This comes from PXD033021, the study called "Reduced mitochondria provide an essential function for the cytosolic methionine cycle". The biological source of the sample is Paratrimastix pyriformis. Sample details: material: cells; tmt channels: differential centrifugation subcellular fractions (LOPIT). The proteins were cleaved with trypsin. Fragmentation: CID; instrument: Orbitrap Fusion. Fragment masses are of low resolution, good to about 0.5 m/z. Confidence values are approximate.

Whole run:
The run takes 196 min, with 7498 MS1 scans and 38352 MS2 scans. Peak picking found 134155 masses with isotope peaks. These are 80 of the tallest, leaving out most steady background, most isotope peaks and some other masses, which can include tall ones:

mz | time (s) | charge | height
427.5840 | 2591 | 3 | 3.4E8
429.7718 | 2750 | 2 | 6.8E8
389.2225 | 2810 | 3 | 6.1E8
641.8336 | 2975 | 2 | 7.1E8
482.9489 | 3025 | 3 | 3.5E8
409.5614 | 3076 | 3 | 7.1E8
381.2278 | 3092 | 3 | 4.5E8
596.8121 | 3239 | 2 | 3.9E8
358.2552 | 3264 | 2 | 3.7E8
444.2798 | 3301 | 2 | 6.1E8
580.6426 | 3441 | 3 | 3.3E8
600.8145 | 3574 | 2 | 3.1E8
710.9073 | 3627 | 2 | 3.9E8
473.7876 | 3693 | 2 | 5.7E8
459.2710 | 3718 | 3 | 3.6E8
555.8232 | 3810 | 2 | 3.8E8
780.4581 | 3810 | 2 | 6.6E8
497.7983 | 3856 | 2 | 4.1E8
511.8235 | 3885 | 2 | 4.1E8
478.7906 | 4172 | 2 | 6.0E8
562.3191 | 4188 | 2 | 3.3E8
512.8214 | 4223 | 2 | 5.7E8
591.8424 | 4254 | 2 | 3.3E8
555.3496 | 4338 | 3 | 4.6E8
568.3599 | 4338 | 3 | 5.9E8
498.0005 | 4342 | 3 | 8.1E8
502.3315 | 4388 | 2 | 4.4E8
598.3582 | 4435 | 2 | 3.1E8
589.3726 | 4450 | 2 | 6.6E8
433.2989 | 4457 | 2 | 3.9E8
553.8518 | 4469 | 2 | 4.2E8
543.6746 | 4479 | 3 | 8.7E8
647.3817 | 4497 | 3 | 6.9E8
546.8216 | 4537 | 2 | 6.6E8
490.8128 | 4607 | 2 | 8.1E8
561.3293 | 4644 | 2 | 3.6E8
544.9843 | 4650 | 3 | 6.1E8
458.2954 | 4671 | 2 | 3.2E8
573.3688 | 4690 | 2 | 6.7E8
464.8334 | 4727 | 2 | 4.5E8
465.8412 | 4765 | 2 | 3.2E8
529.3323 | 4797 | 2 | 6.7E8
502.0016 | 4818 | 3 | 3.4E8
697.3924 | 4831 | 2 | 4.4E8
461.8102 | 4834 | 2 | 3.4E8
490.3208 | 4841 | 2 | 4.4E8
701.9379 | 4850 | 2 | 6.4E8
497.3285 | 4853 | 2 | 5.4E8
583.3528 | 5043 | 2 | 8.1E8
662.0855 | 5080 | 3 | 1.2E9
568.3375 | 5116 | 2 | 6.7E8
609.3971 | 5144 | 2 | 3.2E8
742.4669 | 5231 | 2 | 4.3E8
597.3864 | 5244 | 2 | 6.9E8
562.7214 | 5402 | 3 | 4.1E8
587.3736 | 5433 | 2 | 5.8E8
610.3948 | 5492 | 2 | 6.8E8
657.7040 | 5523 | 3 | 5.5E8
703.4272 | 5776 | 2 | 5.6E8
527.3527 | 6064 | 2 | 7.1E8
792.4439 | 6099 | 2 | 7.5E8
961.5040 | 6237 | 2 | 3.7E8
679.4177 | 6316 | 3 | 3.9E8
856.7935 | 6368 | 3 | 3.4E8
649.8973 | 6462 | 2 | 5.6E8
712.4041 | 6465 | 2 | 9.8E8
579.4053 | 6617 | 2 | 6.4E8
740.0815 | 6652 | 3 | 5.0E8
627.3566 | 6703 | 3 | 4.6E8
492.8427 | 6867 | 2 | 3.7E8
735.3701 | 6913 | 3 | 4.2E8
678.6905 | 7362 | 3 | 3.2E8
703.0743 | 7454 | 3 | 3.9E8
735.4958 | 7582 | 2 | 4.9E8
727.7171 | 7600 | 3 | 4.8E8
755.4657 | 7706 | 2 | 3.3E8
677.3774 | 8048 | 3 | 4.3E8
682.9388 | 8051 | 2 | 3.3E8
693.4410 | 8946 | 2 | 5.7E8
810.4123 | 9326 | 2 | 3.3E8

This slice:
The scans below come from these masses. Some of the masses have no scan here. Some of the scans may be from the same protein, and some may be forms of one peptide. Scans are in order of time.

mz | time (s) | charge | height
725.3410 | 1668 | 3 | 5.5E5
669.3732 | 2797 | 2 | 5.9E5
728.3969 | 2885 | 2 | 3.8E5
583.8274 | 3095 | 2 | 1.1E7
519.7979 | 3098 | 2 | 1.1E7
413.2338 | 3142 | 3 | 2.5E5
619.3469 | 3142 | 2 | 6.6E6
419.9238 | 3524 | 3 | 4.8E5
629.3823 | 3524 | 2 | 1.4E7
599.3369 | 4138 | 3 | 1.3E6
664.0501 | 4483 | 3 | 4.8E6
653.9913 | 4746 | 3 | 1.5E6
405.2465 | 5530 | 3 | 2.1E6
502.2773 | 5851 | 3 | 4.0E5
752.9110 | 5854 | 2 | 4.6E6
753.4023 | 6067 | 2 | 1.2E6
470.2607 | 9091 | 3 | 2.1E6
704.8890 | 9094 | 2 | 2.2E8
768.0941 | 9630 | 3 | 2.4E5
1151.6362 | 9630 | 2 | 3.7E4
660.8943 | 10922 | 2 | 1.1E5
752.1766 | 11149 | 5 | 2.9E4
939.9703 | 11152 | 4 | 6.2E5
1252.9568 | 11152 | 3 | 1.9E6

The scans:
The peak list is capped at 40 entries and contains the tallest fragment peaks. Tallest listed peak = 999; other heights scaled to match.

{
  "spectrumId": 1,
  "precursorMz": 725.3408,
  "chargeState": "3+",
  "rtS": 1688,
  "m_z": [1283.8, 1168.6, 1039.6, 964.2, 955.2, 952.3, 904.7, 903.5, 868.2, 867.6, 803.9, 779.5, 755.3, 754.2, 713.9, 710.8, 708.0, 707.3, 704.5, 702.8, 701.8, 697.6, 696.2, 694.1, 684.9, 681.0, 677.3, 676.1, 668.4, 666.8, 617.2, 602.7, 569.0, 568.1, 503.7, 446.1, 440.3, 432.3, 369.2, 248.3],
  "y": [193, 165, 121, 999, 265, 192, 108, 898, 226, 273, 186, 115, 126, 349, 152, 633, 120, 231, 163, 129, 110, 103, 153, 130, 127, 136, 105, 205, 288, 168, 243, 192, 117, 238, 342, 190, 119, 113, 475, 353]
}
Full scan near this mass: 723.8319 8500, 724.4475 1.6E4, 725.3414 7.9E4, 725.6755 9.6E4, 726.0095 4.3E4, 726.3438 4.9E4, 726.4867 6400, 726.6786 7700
Annotation: no assignments
Sequence: no reliable match

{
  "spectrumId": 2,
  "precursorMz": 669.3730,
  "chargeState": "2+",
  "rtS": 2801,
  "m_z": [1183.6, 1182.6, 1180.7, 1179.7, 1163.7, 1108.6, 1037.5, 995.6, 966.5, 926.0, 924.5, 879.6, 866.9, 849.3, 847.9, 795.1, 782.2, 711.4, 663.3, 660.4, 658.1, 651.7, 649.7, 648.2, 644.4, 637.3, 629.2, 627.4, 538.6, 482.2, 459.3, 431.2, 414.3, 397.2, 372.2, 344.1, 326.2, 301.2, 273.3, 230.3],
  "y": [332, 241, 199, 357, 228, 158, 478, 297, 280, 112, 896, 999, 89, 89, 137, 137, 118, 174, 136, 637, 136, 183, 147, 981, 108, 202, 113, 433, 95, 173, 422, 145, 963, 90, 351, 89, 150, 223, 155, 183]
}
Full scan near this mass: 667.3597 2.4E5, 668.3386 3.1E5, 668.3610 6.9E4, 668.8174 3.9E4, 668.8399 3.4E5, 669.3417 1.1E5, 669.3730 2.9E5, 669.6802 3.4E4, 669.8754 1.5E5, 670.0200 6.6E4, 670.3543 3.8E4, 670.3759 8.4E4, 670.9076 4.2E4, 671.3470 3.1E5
Annotation:
* 879.6 = y9
* 414.3 = y4
* 924.5 = b8
* 660.4 = precursor-H2O²⁺
* 1037.5 = y11
* 627.4 = b5
* 459.3 = b3
* 372.2 = b2
* 995.6 = b9
* 966.5 = y10
* 1163.7 = b11
* 301.2 = b1
* 711.4 = y7
* 273.3 = a1
* 326.2 = y3-NH3
* 431.2 = a3 or y9-H2O²⁺
* 397.2 = y4-NH3
* 344.1 = a2
Sequence: (+229.16)-AASPAPAEAPAR (almost certain, 99%)

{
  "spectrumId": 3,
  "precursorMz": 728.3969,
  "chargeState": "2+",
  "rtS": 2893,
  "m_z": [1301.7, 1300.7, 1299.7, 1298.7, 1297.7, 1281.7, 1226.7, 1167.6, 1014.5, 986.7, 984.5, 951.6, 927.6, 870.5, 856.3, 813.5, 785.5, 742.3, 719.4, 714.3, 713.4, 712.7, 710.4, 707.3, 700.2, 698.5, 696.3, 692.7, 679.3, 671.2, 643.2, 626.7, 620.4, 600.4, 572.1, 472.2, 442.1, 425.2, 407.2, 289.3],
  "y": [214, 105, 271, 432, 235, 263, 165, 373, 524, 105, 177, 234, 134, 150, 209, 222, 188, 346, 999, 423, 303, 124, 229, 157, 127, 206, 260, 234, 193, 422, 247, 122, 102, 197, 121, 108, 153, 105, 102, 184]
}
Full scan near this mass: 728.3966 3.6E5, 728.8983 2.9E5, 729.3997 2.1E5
Annotation:
* 719.4 = precursor-H2O²⁺
* 1014.5 = b10
* 714.3 = y8
* 671.2 = b5
* 742.3 = b6
* 1281.7 = b13
* 696.3 = y8-H2O
* 643.2 = y7
* 813.5 = b7
* 856.3 = y10
* 600.4 = b4
* 785.5 = y9
* 984.5 = y11
* 442.1 = y4
* 870.5 = b8
* 927.6 = b9
* 472.2 = b3
* 425.2 = y4-NH3
Sequence: (+229.16)-GGQQAAAGGSPLGR (almost certain, 99%)

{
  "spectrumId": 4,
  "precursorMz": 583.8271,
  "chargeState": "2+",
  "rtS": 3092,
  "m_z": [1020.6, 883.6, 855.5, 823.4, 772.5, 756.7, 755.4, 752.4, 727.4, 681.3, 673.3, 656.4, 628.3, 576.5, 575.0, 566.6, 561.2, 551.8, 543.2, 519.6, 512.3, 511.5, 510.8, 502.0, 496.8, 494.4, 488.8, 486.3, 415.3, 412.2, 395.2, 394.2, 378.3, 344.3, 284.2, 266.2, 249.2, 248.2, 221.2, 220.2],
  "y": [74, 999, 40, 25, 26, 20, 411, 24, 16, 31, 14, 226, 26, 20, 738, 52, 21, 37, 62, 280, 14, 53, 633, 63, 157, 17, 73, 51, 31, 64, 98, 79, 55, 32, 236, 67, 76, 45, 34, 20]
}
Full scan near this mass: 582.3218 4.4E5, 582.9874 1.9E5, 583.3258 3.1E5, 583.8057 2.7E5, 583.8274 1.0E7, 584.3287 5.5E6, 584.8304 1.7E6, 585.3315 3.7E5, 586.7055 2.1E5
Annotation:
* 883.6 = b7
* 575.0 = precursor-H2O²⁺
* 510.8 = b8²⁺
* 755.4 = b6
* 284.2 = y2
* 656.4 = b5
* 395.2 = y3-NH3
* 394.2 = y3-H2O
* 1020.6 = b8
* 266.2 = y2-H2O
* 412.2 = y3
* 543.2 = b4
* 486.3 = b3
* 855.5 = a7
* 344.3 = b1
* 681.3 = y6
* 415.3 = b2
* 823.4 = y8
* 752.4 = y7
Sequence: (+229.16)-NAAGLVQHQ (almost certain, 99%)

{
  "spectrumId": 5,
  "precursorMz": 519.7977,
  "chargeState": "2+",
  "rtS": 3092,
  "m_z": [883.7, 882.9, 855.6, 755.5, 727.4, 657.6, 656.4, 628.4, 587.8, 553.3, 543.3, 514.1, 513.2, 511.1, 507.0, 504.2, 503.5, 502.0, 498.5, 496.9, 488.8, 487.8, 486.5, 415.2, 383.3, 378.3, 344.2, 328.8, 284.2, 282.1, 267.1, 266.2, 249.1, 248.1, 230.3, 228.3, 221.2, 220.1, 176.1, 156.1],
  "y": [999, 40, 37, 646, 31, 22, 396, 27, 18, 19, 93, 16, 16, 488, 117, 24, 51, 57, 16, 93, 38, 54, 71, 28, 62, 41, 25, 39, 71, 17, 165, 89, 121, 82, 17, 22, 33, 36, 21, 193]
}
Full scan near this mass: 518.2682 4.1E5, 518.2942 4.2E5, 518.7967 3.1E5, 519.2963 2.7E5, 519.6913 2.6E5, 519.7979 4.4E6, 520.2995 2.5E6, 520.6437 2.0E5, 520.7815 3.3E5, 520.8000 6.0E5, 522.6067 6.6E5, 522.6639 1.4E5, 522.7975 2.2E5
Compared with scan 4, this peptide measures about 128.06 Da lighter. Shared peaks include that scan's b1, b2, b4, b5, b6 and b7. Moved by the same mass: scan 4's y2 to 156.1 (y1 here), y3 to 284.2 (y2 here), y6 to 553.3 (y5 here).
Annotation:
* 883.7 = b7
* 755.5 = b6
* 511.1 = precursor-H2O²⁺
* 656.4 = b5
* 156.1 = y1
* 267.1 = y2-NH3
* 249.1 = y4²⁺
* 543.3 = b4
* 266.2 = y2-H2O
* 284.2 = y2
* 383.3 = y3
* 855.6 = a7
* 727.4 = a6
* 415.2 = b2
* 628.4 = a5
* 344.2 = b1
* 553.3 = y5
Sequence: (+229.16)-NAAGLVQH (almost certain, 99%)

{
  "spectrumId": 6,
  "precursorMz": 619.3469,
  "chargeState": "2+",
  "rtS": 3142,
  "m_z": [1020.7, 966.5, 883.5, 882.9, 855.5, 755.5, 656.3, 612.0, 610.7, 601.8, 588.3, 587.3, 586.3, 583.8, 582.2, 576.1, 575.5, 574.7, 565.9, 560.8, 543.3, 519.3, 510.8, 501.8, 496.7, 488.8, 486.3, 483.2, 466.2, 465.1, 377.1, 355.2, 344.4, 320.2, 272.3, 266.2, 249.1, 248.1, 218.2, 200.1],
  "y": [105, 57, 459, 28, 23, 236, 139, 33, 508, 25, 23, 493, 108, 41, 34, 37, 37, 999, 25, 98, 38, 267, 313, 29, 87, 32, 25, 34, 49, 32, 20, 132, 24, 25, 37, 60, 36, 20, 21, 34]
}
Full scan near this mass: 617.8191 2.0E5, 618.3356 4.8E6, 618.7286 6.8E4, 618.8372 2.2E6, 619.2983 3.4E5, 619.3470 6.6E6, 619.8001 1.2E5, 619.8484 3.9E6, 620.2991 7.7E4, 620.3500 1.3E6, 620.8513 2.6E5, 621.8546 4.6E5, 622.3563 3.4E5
Compared with scan 4, the neutral mass is about 71.04 Da heavier. Recurring here: that scan's b1, b3, b4, b5, b6, b7, b8 and b8²⁺. Moved by the same mass: scan 4's y2 to 355.2 (y3 here), y3 to 483.2 (y4 here).
Annotation:
* 574.7 = b9²⁺
* 610.7 = precursor-H2O²⁺
* 883.5 = b7
* 510.8 = b8²⁺
* 755.5 = b6
* 656.3 = b5
* 355.2 = y3
* 1020.7 = b8
* 466.2 = y4-NH3
* 543.3 = b4
* 483.2 = y4
* 582.2 = y5
* 200.1 = y2-H2O
* 465.1 = y4-H2O
* 486.3 = b3
* 344.4 = b1
* 855.5 = a7
* 218.2 = y2
Sequence: (+229.16)-NAAGLVQHQA (almost certain, 99%)

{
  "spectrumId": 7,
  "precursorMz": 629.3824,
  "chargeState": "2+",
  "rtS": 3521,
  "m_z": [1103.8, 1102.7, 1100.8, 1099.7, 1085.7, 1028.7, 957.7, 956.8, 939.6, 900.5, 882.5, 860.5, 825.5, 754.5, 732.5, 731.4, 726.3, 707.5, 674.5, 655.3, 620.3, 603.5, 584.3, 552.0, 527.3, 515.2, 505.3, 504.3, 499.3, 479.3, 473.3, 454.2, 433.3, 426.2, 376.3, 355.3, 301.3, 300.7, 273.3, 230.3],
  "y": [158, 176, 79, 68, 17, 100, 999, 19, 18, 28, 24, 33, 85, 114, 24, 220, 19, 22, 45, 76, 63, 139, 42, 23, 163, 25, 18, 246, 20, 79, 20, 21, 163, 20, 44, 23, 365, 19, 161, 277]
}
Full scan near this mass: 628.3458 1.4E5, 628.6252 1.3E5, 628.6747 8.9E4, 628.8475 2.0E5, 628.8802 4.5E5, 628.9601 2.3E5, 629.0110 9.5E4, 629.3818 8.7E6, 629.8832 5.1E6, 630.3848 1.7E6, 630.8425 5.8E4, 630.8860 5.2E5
Annotation:
* 957.7 = y8
* 301.3 = b1
* 504.3 = y3
* 731.4 = y6
* 433.3 = y2
* 527.3 = b3
* 273.3 = a1
* 603.5 = y4
* 754.5 = b6
* 825.5 = b7
* 479.3 = y8²⁺
* 655.3 = b5
* 620.3 = precursor-H2O²⁺
* 674.5 = y5
* 376.3 = y1
* 584.3 = b4
* 860.5 = y7
* 732.5 = y6 iso1
* 882.5 = b8
* 499.3 = a3
* 505.3 = y3 iso1
* 939.6 = y8-H2O
Sequence: (+229.16)-APEGAVAGK(+229.16) (almost certain, 99%)

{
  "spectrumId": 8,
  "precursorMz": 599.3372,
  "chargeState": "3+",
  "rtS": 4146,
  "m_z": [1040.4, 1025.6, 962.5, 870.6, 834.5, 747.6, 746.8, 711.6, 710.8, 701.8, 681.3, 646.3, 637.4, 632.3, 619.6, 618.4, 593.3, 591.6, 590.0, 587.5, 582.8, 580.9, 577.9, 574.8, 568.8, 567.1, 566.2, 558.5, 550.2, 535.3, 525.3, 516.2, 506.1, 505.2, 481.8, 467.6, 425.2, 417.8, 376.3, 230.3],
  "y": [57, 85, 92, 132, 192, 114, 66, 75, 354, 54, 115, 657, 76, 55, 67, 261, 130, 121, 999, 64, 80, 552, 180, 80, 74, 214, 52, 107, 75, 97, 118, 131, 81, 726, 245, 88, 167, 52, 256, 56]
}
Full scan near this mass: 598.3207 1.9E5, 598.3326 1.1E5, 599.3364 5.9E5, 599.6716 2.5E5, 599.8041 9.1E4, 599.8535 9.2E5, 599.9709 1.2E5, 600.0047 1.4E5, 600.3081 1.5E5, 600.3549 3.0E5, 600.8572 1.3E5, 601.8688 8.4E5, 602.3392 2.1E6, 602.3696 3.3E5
Annotation:
* 590.0 = b9²⁺
* 505.2 = y2
* 646.3 = b10²⁺
* 580.9 = b9-H2O²⁺
* 710.8 = b11²⁺
* 618.4 = y3
* 376.3 = y1
* 481.8 = b7²⁺
* 834.5 = y5
* 425.2 = b6²⁺
* 516.2 = b8-H2O²⁺
* 593.3 = precursor-H2O³⁺
* 525.3 = b8²⁺
* 681.3 = b4
* 747.6 = y4
* 558.5 = y8²⁺
* 535.3 = b3-NH3
* 962.5 = b7
* 506.1 = y2 iso1
* 637.4 = b10-H2O²⁺
* 619.6 = y3 iso1
* 701.8 = b11-H2O²⁺
* 417.8 = y5²⁺
Sequence: (+229.16)-HQGEPALSEIEK(+229.16) (almost certain, 99%)

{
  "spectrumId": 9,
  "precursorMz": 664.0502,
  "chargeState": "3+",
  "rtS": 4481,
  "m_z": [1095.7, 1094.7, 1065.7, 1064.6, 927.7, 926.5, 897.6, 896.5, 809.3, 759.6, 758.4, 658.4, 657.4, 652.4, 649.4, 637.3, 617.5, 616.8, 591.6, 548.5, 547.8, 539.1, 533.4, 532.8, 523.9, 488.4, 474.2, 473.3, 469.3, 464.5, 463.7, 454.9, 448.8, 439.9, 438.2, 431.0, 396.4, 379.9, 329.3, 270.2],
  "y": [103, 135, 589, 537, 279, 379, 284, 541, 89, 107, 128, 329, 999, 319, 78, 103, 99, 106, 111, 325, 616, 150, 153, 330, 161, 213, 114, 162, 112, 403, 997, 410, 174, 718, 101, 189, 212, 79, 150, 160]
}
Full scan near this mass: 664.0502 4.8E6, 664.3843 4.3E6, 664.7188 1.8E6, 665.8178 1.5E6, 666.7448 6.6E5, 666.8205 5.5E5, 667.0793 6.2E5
Annotation:
* 657.4 = y4
* 463.7 = y7²⁺
* 439.9 = b8-H2O²⁺
* 547.8 = y9²⁺
* 896.5 = b8
* 1064.6 = b10
* 926.5 = y7
* 532.8 = b10²⁺
* 658.4 = y4 iso1
* 897.6 = b8 iso1
* 488.4 = b9-H2O²⁺
* 448.8 = b8²⁺
* 473.3 = y2
* 523.9 = b10-H2O²⁺
* 329.3 = y4²⁺
* 1094.7 = y9
* 758.4 = y5
* 469.3 = b3
* 591.6 = y10²⁺
* 616.8 = b12²⁺
* 1095.7 = y9 iso1
* 637.3 = b5
* 379.9 = y5²⁺
Sequence: (+229.16)-APAPAATSPAPATPSPK(+229.16) (almost certain, 99%)

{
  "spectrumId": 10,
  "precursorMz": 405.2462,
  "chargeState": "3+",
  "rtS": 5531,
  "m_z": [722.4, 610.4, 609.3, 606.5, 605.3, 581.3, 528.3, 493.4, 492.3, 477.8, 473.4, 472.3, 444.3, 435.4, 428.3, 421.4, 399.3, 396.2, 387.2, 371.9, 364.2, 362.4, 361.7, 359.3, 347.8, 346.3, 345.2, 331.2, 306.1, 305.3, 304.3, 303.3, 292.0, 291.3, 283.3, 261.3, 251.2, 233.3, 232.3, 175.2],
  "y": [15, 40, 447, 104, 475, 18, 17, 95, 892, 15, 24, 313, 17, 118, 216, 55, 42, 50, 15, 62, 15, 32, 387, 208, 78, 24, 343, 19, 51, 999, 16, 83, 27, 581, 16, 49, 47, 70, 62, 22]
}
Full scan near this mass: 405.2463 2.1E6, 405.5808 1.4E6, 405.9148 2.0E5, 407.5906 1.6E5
Annotation:
* 305.3 = b3²⁺
* 492.3 = y4
* 605.3 = y5
* 609.3 = b3
* 361.7 = b4²⁺
* 345.2 = y3
* 472.3 = b2
* 428.3 = y7²⁺
* 359.3 = b1
* 435.4 = b5²⁺
* 606.5 = y5 iso1
* 493.4 = y4 iso1
* 303.3 = y5²⁺
* 371.9 = y6²⁺
* 232.3 = y2
* 399.3 = precursor-H2O³⁺
* 610.4 = b3 iso1
* 473.4 = b2 iso1
* 175.2 = y1
Sequence: (+229.16)-ELHLFLGR (almost certain, 99%)

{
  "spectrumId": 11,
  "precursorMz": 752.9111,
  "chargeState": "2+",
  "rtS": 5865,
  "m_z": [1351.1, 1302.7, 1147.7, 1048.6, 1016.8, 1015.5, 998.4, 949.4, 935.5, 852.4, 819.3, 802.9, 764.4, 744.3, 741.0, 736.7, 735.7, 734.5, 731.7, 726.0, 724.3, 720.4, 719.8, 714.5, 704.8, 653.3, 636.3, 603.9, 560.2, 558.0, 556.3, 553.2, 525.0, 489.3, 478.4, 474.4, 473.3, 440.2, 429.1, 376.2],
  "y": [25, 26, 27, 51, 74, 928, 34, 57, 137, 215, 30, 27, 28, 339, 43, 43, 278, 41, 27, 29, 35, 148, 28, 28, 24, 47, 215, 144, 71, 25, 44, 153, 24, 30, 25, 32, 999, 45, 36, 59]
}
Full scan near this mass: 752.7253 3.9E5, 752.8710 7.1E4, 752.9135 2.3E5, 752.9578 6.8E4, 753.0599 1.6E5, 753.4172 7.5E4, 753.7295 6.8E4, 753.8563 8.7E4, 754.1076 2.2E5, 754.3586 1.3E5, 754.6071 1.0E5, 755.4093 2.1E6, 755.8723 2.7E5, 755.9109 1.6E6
Annotation:
* 744.3 = precursor-H2O²⁺
* 636.3 = b4-NH3
* 852.4 = y6
* 560.2 = y4-NH3
* 949.4 = y7
* 1048.6 = y8
* 653.3 = b4
* 440.2 = b2-NH3
* 556.3 = b3
* 724.3 = y5
* 764.4 = b5-NH3
* 1147.7 = y9
* 1302.7 = a9
Sequence: (+229.16)-QVVPQFEC(+57.02)LR (almost certain, 99%)

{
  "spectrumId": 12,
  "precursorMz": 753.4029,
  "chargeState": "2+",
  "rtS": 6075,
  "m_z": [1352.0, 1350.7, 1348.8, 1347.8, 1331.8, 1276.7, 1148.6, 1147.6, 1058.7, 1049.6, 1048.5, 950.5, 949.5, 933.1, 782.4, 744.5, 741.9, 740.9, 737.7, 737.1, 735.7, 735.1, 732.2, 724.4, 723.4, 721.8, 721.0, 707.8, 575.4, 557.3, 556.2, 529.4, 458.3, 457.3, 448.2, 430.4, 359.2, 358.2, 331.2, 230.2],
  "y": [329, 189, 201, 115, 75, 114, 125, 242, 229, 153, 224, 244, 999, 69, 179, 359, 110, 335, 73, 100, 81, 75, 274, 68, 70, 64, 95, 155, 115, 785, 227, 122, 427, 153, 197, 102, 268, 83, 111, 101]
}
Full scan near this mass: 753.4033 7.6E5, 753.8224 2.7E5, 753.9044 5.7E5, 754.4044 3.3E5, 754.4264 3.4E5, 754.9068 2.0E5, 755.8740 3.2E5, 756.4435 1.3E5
Against scan 11, the neutral mass is about 0.98 Da heavier. The peaks in common include scan 11's y7, y8 and y9.
Annotation:
* 949.5 = y7
* 557.3 = b3
* 458.3 = b2
* 744.5 = precursor-H2O²⁺
* 359.2 = b1
* 950.5 = y7 iso1
* 1147.6 = y9
* 1058.7 = b7
* 1048.5 = y8
* 448.2 = y3
* 782.4 = b5
* 1049.6 = y8 iso1
* 1148.6 = y9 iso1
* 529.4 = a3
* 331.2 = a1
* 430.4 = a2
* 1331.8 = b9
Sequence: (+229.16)-Q(+0.98)VVPQFEC(+57.02)LR (highly likely, 85%); alternatively (+229.16)-QVVPQ(+0.98)FEC(+57.02)LR (less likely, 10%)
These differ only in where the modification sits.

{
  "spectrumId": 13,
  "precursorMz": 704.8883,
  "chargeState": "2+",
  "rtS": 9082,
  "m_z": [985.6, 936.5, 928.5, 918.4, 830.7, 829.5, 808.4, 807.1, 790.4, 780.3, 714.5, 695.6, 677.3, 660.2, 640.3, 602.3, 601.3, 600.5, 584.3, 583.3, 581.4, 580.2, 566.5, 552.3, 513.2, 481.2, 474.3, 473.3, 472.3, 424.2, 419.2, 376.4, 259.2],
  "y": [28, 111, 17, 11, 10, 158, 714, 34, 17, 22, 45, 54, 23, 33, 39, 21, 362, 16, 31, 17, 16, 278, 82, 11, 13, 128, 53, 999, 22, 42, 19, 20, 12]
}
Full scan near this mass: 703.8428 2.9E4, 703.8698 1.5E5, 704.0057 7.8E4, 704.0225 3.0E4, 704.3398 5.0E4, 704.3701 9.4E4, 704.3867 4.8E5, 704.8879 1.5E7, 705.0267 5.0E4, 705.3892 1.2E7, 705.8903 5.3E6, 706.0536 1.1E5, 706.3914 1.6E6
Annotation:
* 473.3 = y2
* 808.4 = b7
* 601.3 = y3
* 580.2 = b5
* 829.5 = y5
* 481.2 = b4
* 936.5 = b8
* 566.5 = y8²⁺
* 474.3 = y2 iso1
* 714.5 = y4
* 424.2 = b3
* 640.3 = y9²⁺
* 584.3 = y3-NH3
* 985.6 = y7
* 677.3 = b6-H2O
* 780.3 = a7
* 602.3 = y3 iso1
* 376.4 = y1
* 790.4 = b7-H2O
* 581.4 = b5 iso1
* 918.4 = b8-H2O
* 830.7 = y5 iso1
Sequence: (+42.01)-SFFGVDIQPK(+229.16) (almost certain, 99%)

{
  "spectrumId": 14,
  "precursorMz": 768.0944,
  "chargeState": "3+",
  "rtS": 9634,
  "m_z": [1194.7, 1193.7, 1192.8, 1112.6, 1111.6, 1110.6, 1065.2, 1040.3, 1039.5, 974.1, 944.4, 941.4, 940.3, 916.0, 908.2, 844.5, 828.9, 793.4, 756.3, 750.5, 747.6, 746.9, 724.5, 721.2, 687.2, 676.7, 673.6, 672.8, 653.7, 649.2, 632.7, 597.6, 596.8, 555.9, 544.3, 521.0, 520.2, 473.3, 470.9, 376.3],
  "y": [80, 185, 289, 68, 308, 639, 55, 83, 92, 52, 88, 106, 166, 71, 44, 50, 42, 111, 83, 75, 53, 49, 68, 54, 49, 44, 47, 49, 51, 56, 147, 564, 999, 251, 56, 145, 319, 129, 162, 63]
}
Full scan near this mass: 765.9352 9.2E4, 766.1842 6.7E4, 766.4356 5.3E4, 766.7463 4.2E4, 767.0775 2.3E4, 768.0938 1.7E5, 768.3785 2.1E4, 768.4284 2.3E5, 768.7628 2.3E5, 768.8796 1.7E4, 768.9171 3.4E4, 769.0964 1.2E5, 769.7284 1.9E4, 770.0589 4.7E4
Annotation:
* 596.8 = y11²⁺
* 1110.6 = b8
* 520.2 = b7²⁺
* 1111.6 = b8 iso1
* 1192.8 = y11
* 555.9 = b8²⁺
* 1193.7 = y11 iso1
* 940.3 = b6
* 470.9 = b6²⁺
* 632.7 = y12²⁺
* 473.3 = y4
* 793.4 = b5
* 941.4 = b6 iso1
* 1039.5 = b7
* 944.4 = b16²⁺
* 544.3 = y5
* 828.9 = y15²⁺
Sequence: (+229.16)-SAEEFFVAPPLLVEAGQLR (highly likely, 90%)

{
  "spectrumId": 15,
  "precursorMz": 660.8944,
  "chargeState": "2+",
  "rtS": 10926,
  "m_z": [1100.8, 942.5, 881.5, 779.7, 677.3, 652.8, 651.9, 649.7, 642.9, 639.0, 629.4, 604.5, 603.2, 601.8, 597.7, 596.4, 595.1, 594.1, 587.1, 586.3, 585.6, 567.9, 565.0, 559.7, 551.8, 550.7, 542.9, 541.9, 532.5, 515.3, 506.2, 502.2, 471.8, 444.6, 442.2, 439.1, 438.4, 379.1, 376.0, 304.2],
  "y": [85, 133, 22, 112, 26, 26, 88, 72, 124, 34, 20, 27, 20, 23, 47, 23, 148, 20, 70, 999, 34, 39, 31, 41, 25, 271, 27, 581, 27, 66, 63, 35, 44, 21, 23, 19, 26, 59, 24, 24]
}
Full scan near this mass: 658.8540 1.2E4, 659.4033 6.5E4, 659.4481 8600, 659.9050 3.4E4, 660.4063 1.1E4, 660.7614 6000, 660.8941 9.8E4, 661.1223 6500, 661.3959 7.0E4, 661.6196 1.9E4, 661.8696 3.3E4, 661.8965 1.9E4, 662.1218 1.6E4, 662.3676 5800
Annotation:
* 541.9 = y5
* 942.5 = b6
* 779.7 = b5
* 651.9 = precursor-H2O²⁺
* 1100.8 = b8
* 379.1 = y4
* 542.9 = y5 iso1
* 438.4 = b2-H2O
Sequence: (+229.16)-LLPLLYSAAM (more likely than not, 65%); alternatively something else (less likely, 35%)

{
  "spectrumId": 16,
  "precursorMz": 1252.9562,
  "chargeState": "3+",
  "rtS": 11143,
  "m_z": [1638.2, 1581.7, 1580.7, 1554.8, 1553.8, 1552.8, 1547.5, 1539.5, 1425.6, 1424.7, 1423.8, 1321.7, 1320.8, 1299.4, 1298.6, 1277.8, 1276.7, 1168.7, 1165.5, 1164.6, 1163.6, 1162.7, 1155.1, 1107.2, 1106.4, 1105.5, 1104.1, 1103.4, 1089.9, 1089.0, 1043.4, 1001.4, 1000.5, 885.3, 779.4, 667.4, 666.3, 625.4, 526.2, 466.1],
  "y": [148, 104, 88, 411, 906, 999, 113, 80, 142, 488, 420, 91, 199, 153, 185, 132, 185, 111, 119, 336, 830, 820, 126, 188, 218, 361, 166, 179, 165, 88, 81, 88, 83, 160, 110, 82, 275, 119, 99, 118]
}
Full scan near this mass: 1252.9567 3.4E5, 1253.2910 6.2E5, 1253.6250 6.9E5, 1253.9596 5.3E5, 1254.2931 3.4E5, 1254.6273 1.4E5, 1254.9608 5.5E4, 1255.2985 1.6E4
Annotation:
* 1552.8 = b11
* 1553.8 = b11 iso1
* 1163.6 = b8
* 1162.7 = y11
* 1423.8 = b10
* 1105.5 = y10
* 1164.6 = b8 iso1
* 666.3 = y6
* 1106.4 = y10 iso1
* 1320.8 = y13
* 1276.7 = b9
* 1298.6 = b21²⁺
* 1103.4 = y21²⁺
* 1277.8 = b9 iso1
* 1155.1 = b18²⁺
* 625.4 = y12²⁺
* 466.1 = y4
* 779.4 = y7
* 1321.7 = y13 iso1
* 1580.7 = y15
* 1089.0 = b17²⁺
* 1000.5 = b7
Sequence: (+229.16)-VEQVSLDYLFEPGEELVMEASGPNDISISGFR (highly likely, 90%)

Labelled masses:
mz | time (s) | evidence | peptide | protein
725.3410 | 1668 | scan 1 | not assigned | -
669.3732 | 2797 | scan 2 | (+229.16)-AASPAPAEAPAR | C2H2-type domain-containing protein (A0ABQ8UMF1)
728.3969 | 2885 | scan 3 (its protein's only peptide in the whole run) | (+229.16)-GGQQAAAGGSPLGR | Ubiquitin-like domain-containing protein (A0ABQ8UVD6) (rests on one peptide)
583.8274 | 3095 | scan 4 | (+229.16)-NAAGLVQHQ | C2H2-type domain-containing protein (A0ABQ8UMF1)
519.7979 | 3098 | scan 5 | (+229.16)-NAAGLVQH | C2H2-type domain-containing protein (A0ABQ8UMF1)
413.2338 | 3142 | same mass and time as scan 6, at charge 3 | (+229.16)-NAAGLVQHQA | C2H2-type domain-containing protein (A0ABQ8UMF1)
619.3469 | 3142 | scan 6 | (+229.16)-NAAGLVQHQA | C2H2-type domain-containing protein (A0ABQ8UMF1)
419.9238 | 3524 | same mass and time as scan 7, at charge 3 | (+229.16)-APEGAVAGK(+229.16) | C2H2-type domain-containing protein (A0ABQ8UMF1)
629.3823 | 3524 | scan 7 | (+229.16)-APEGAVAGK(+229.16) | C2H2-type domain-containing protein (A0ABQ8UMF1)
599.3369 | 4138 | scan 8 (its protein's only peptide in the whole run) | (+229.16)-HQGEPALSEIEK(+229.16) | Microtubule-associated protein RP/EB family member 1C (A0ABQ8USN1) (rests on one peptide)
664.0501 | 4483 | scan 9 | (+229.16)-APAPAATSPAPATPSPK(+229.16) | C2H2-type domain-containing protein (A0ABQ8UMF1)
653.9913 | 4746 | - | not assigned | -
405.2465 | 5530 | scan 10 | (+229.16)-ELHLFLGR | Alpha-glucosidase 2 (A0ABQ8UNW1)
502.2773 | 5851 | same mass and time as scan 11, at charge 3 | (+229.16)-QVVPQFEC(+57.02)LR | C2H2-type domain-containing protein (A0ABQ8UMF1)
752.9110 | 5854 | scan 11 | (+229.16)-QVVPQFEC(+57.02)LR | C2H2-type domain-containing protein (A0ABQ8UMF1)
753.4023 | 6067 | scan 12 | (+229.16)-Q(+0.98)VVPQFEC(+57.02)LR (site uncertain) | C2H2-type domain-containing protein (A0ABQ8UMF1)
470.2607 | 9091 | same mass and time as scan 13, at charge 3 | (+42.01)-SFFGVDIQPK(+229.16) | C2H2-type domain-containing protein (A0ABQ8UMF1)
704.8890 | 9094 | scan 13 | (+42.01)-SFFGVDIQPK(+229.16) | C2H2-type domain-containing protein (A0ABQ8UMF1)
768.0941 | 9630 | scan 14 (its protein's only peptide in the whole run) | (+229.16)-SAEEFFVAPPLLVEAGQLR | F-box domain-containing protein (A0ABQ8UGX1) (rests on one peptide)
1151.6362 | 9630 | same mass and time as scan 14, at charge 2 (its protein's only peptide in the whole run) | (+229.16)-SAEEFFVAPPLLVEAGQLR | F-box domain-containing protein (A0ABQ8UGX1) (rests on one peptide)
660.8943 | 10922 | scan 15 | (+229.16)-LLPLLYSAAM (uncertain) | Alpha-glucosidase 2 (A0ABQ8UNW1), if the peptide is right
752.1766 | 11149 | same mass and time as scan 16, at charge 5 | (+229.16)-VEQVSLDYLFEPGEELVMEASGPNDISISGFR | C2H2-type domain-containing protein (A0ABQ8UMF1)
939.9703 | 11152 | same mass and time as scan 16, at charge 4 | (+229.16)-VEQVSLDYLFEPGEELVMEASGPNDISISGFR | C2H2-type domain-containing protein (A0ABQ8UMF1)
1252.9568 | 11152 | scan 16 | (+229.16)-VEQVSLDYLFEPGEELVMEASGPNDISISGFR | C2H2-type domain-containing protein (A0ABQ8UMF1)

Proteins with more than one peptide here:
- Scans 2, 4, 5, 6, 7, 9, 11, 12, 13 and 16: 9 peptides of C2H2-type domain-containing protein (PAPYR_4384, A0ABQ8UMF1). These scans cover residues 2-11, 16-25, 63-94, 176-185, 193-204, 211-219 and 247-263 of its 297 residues.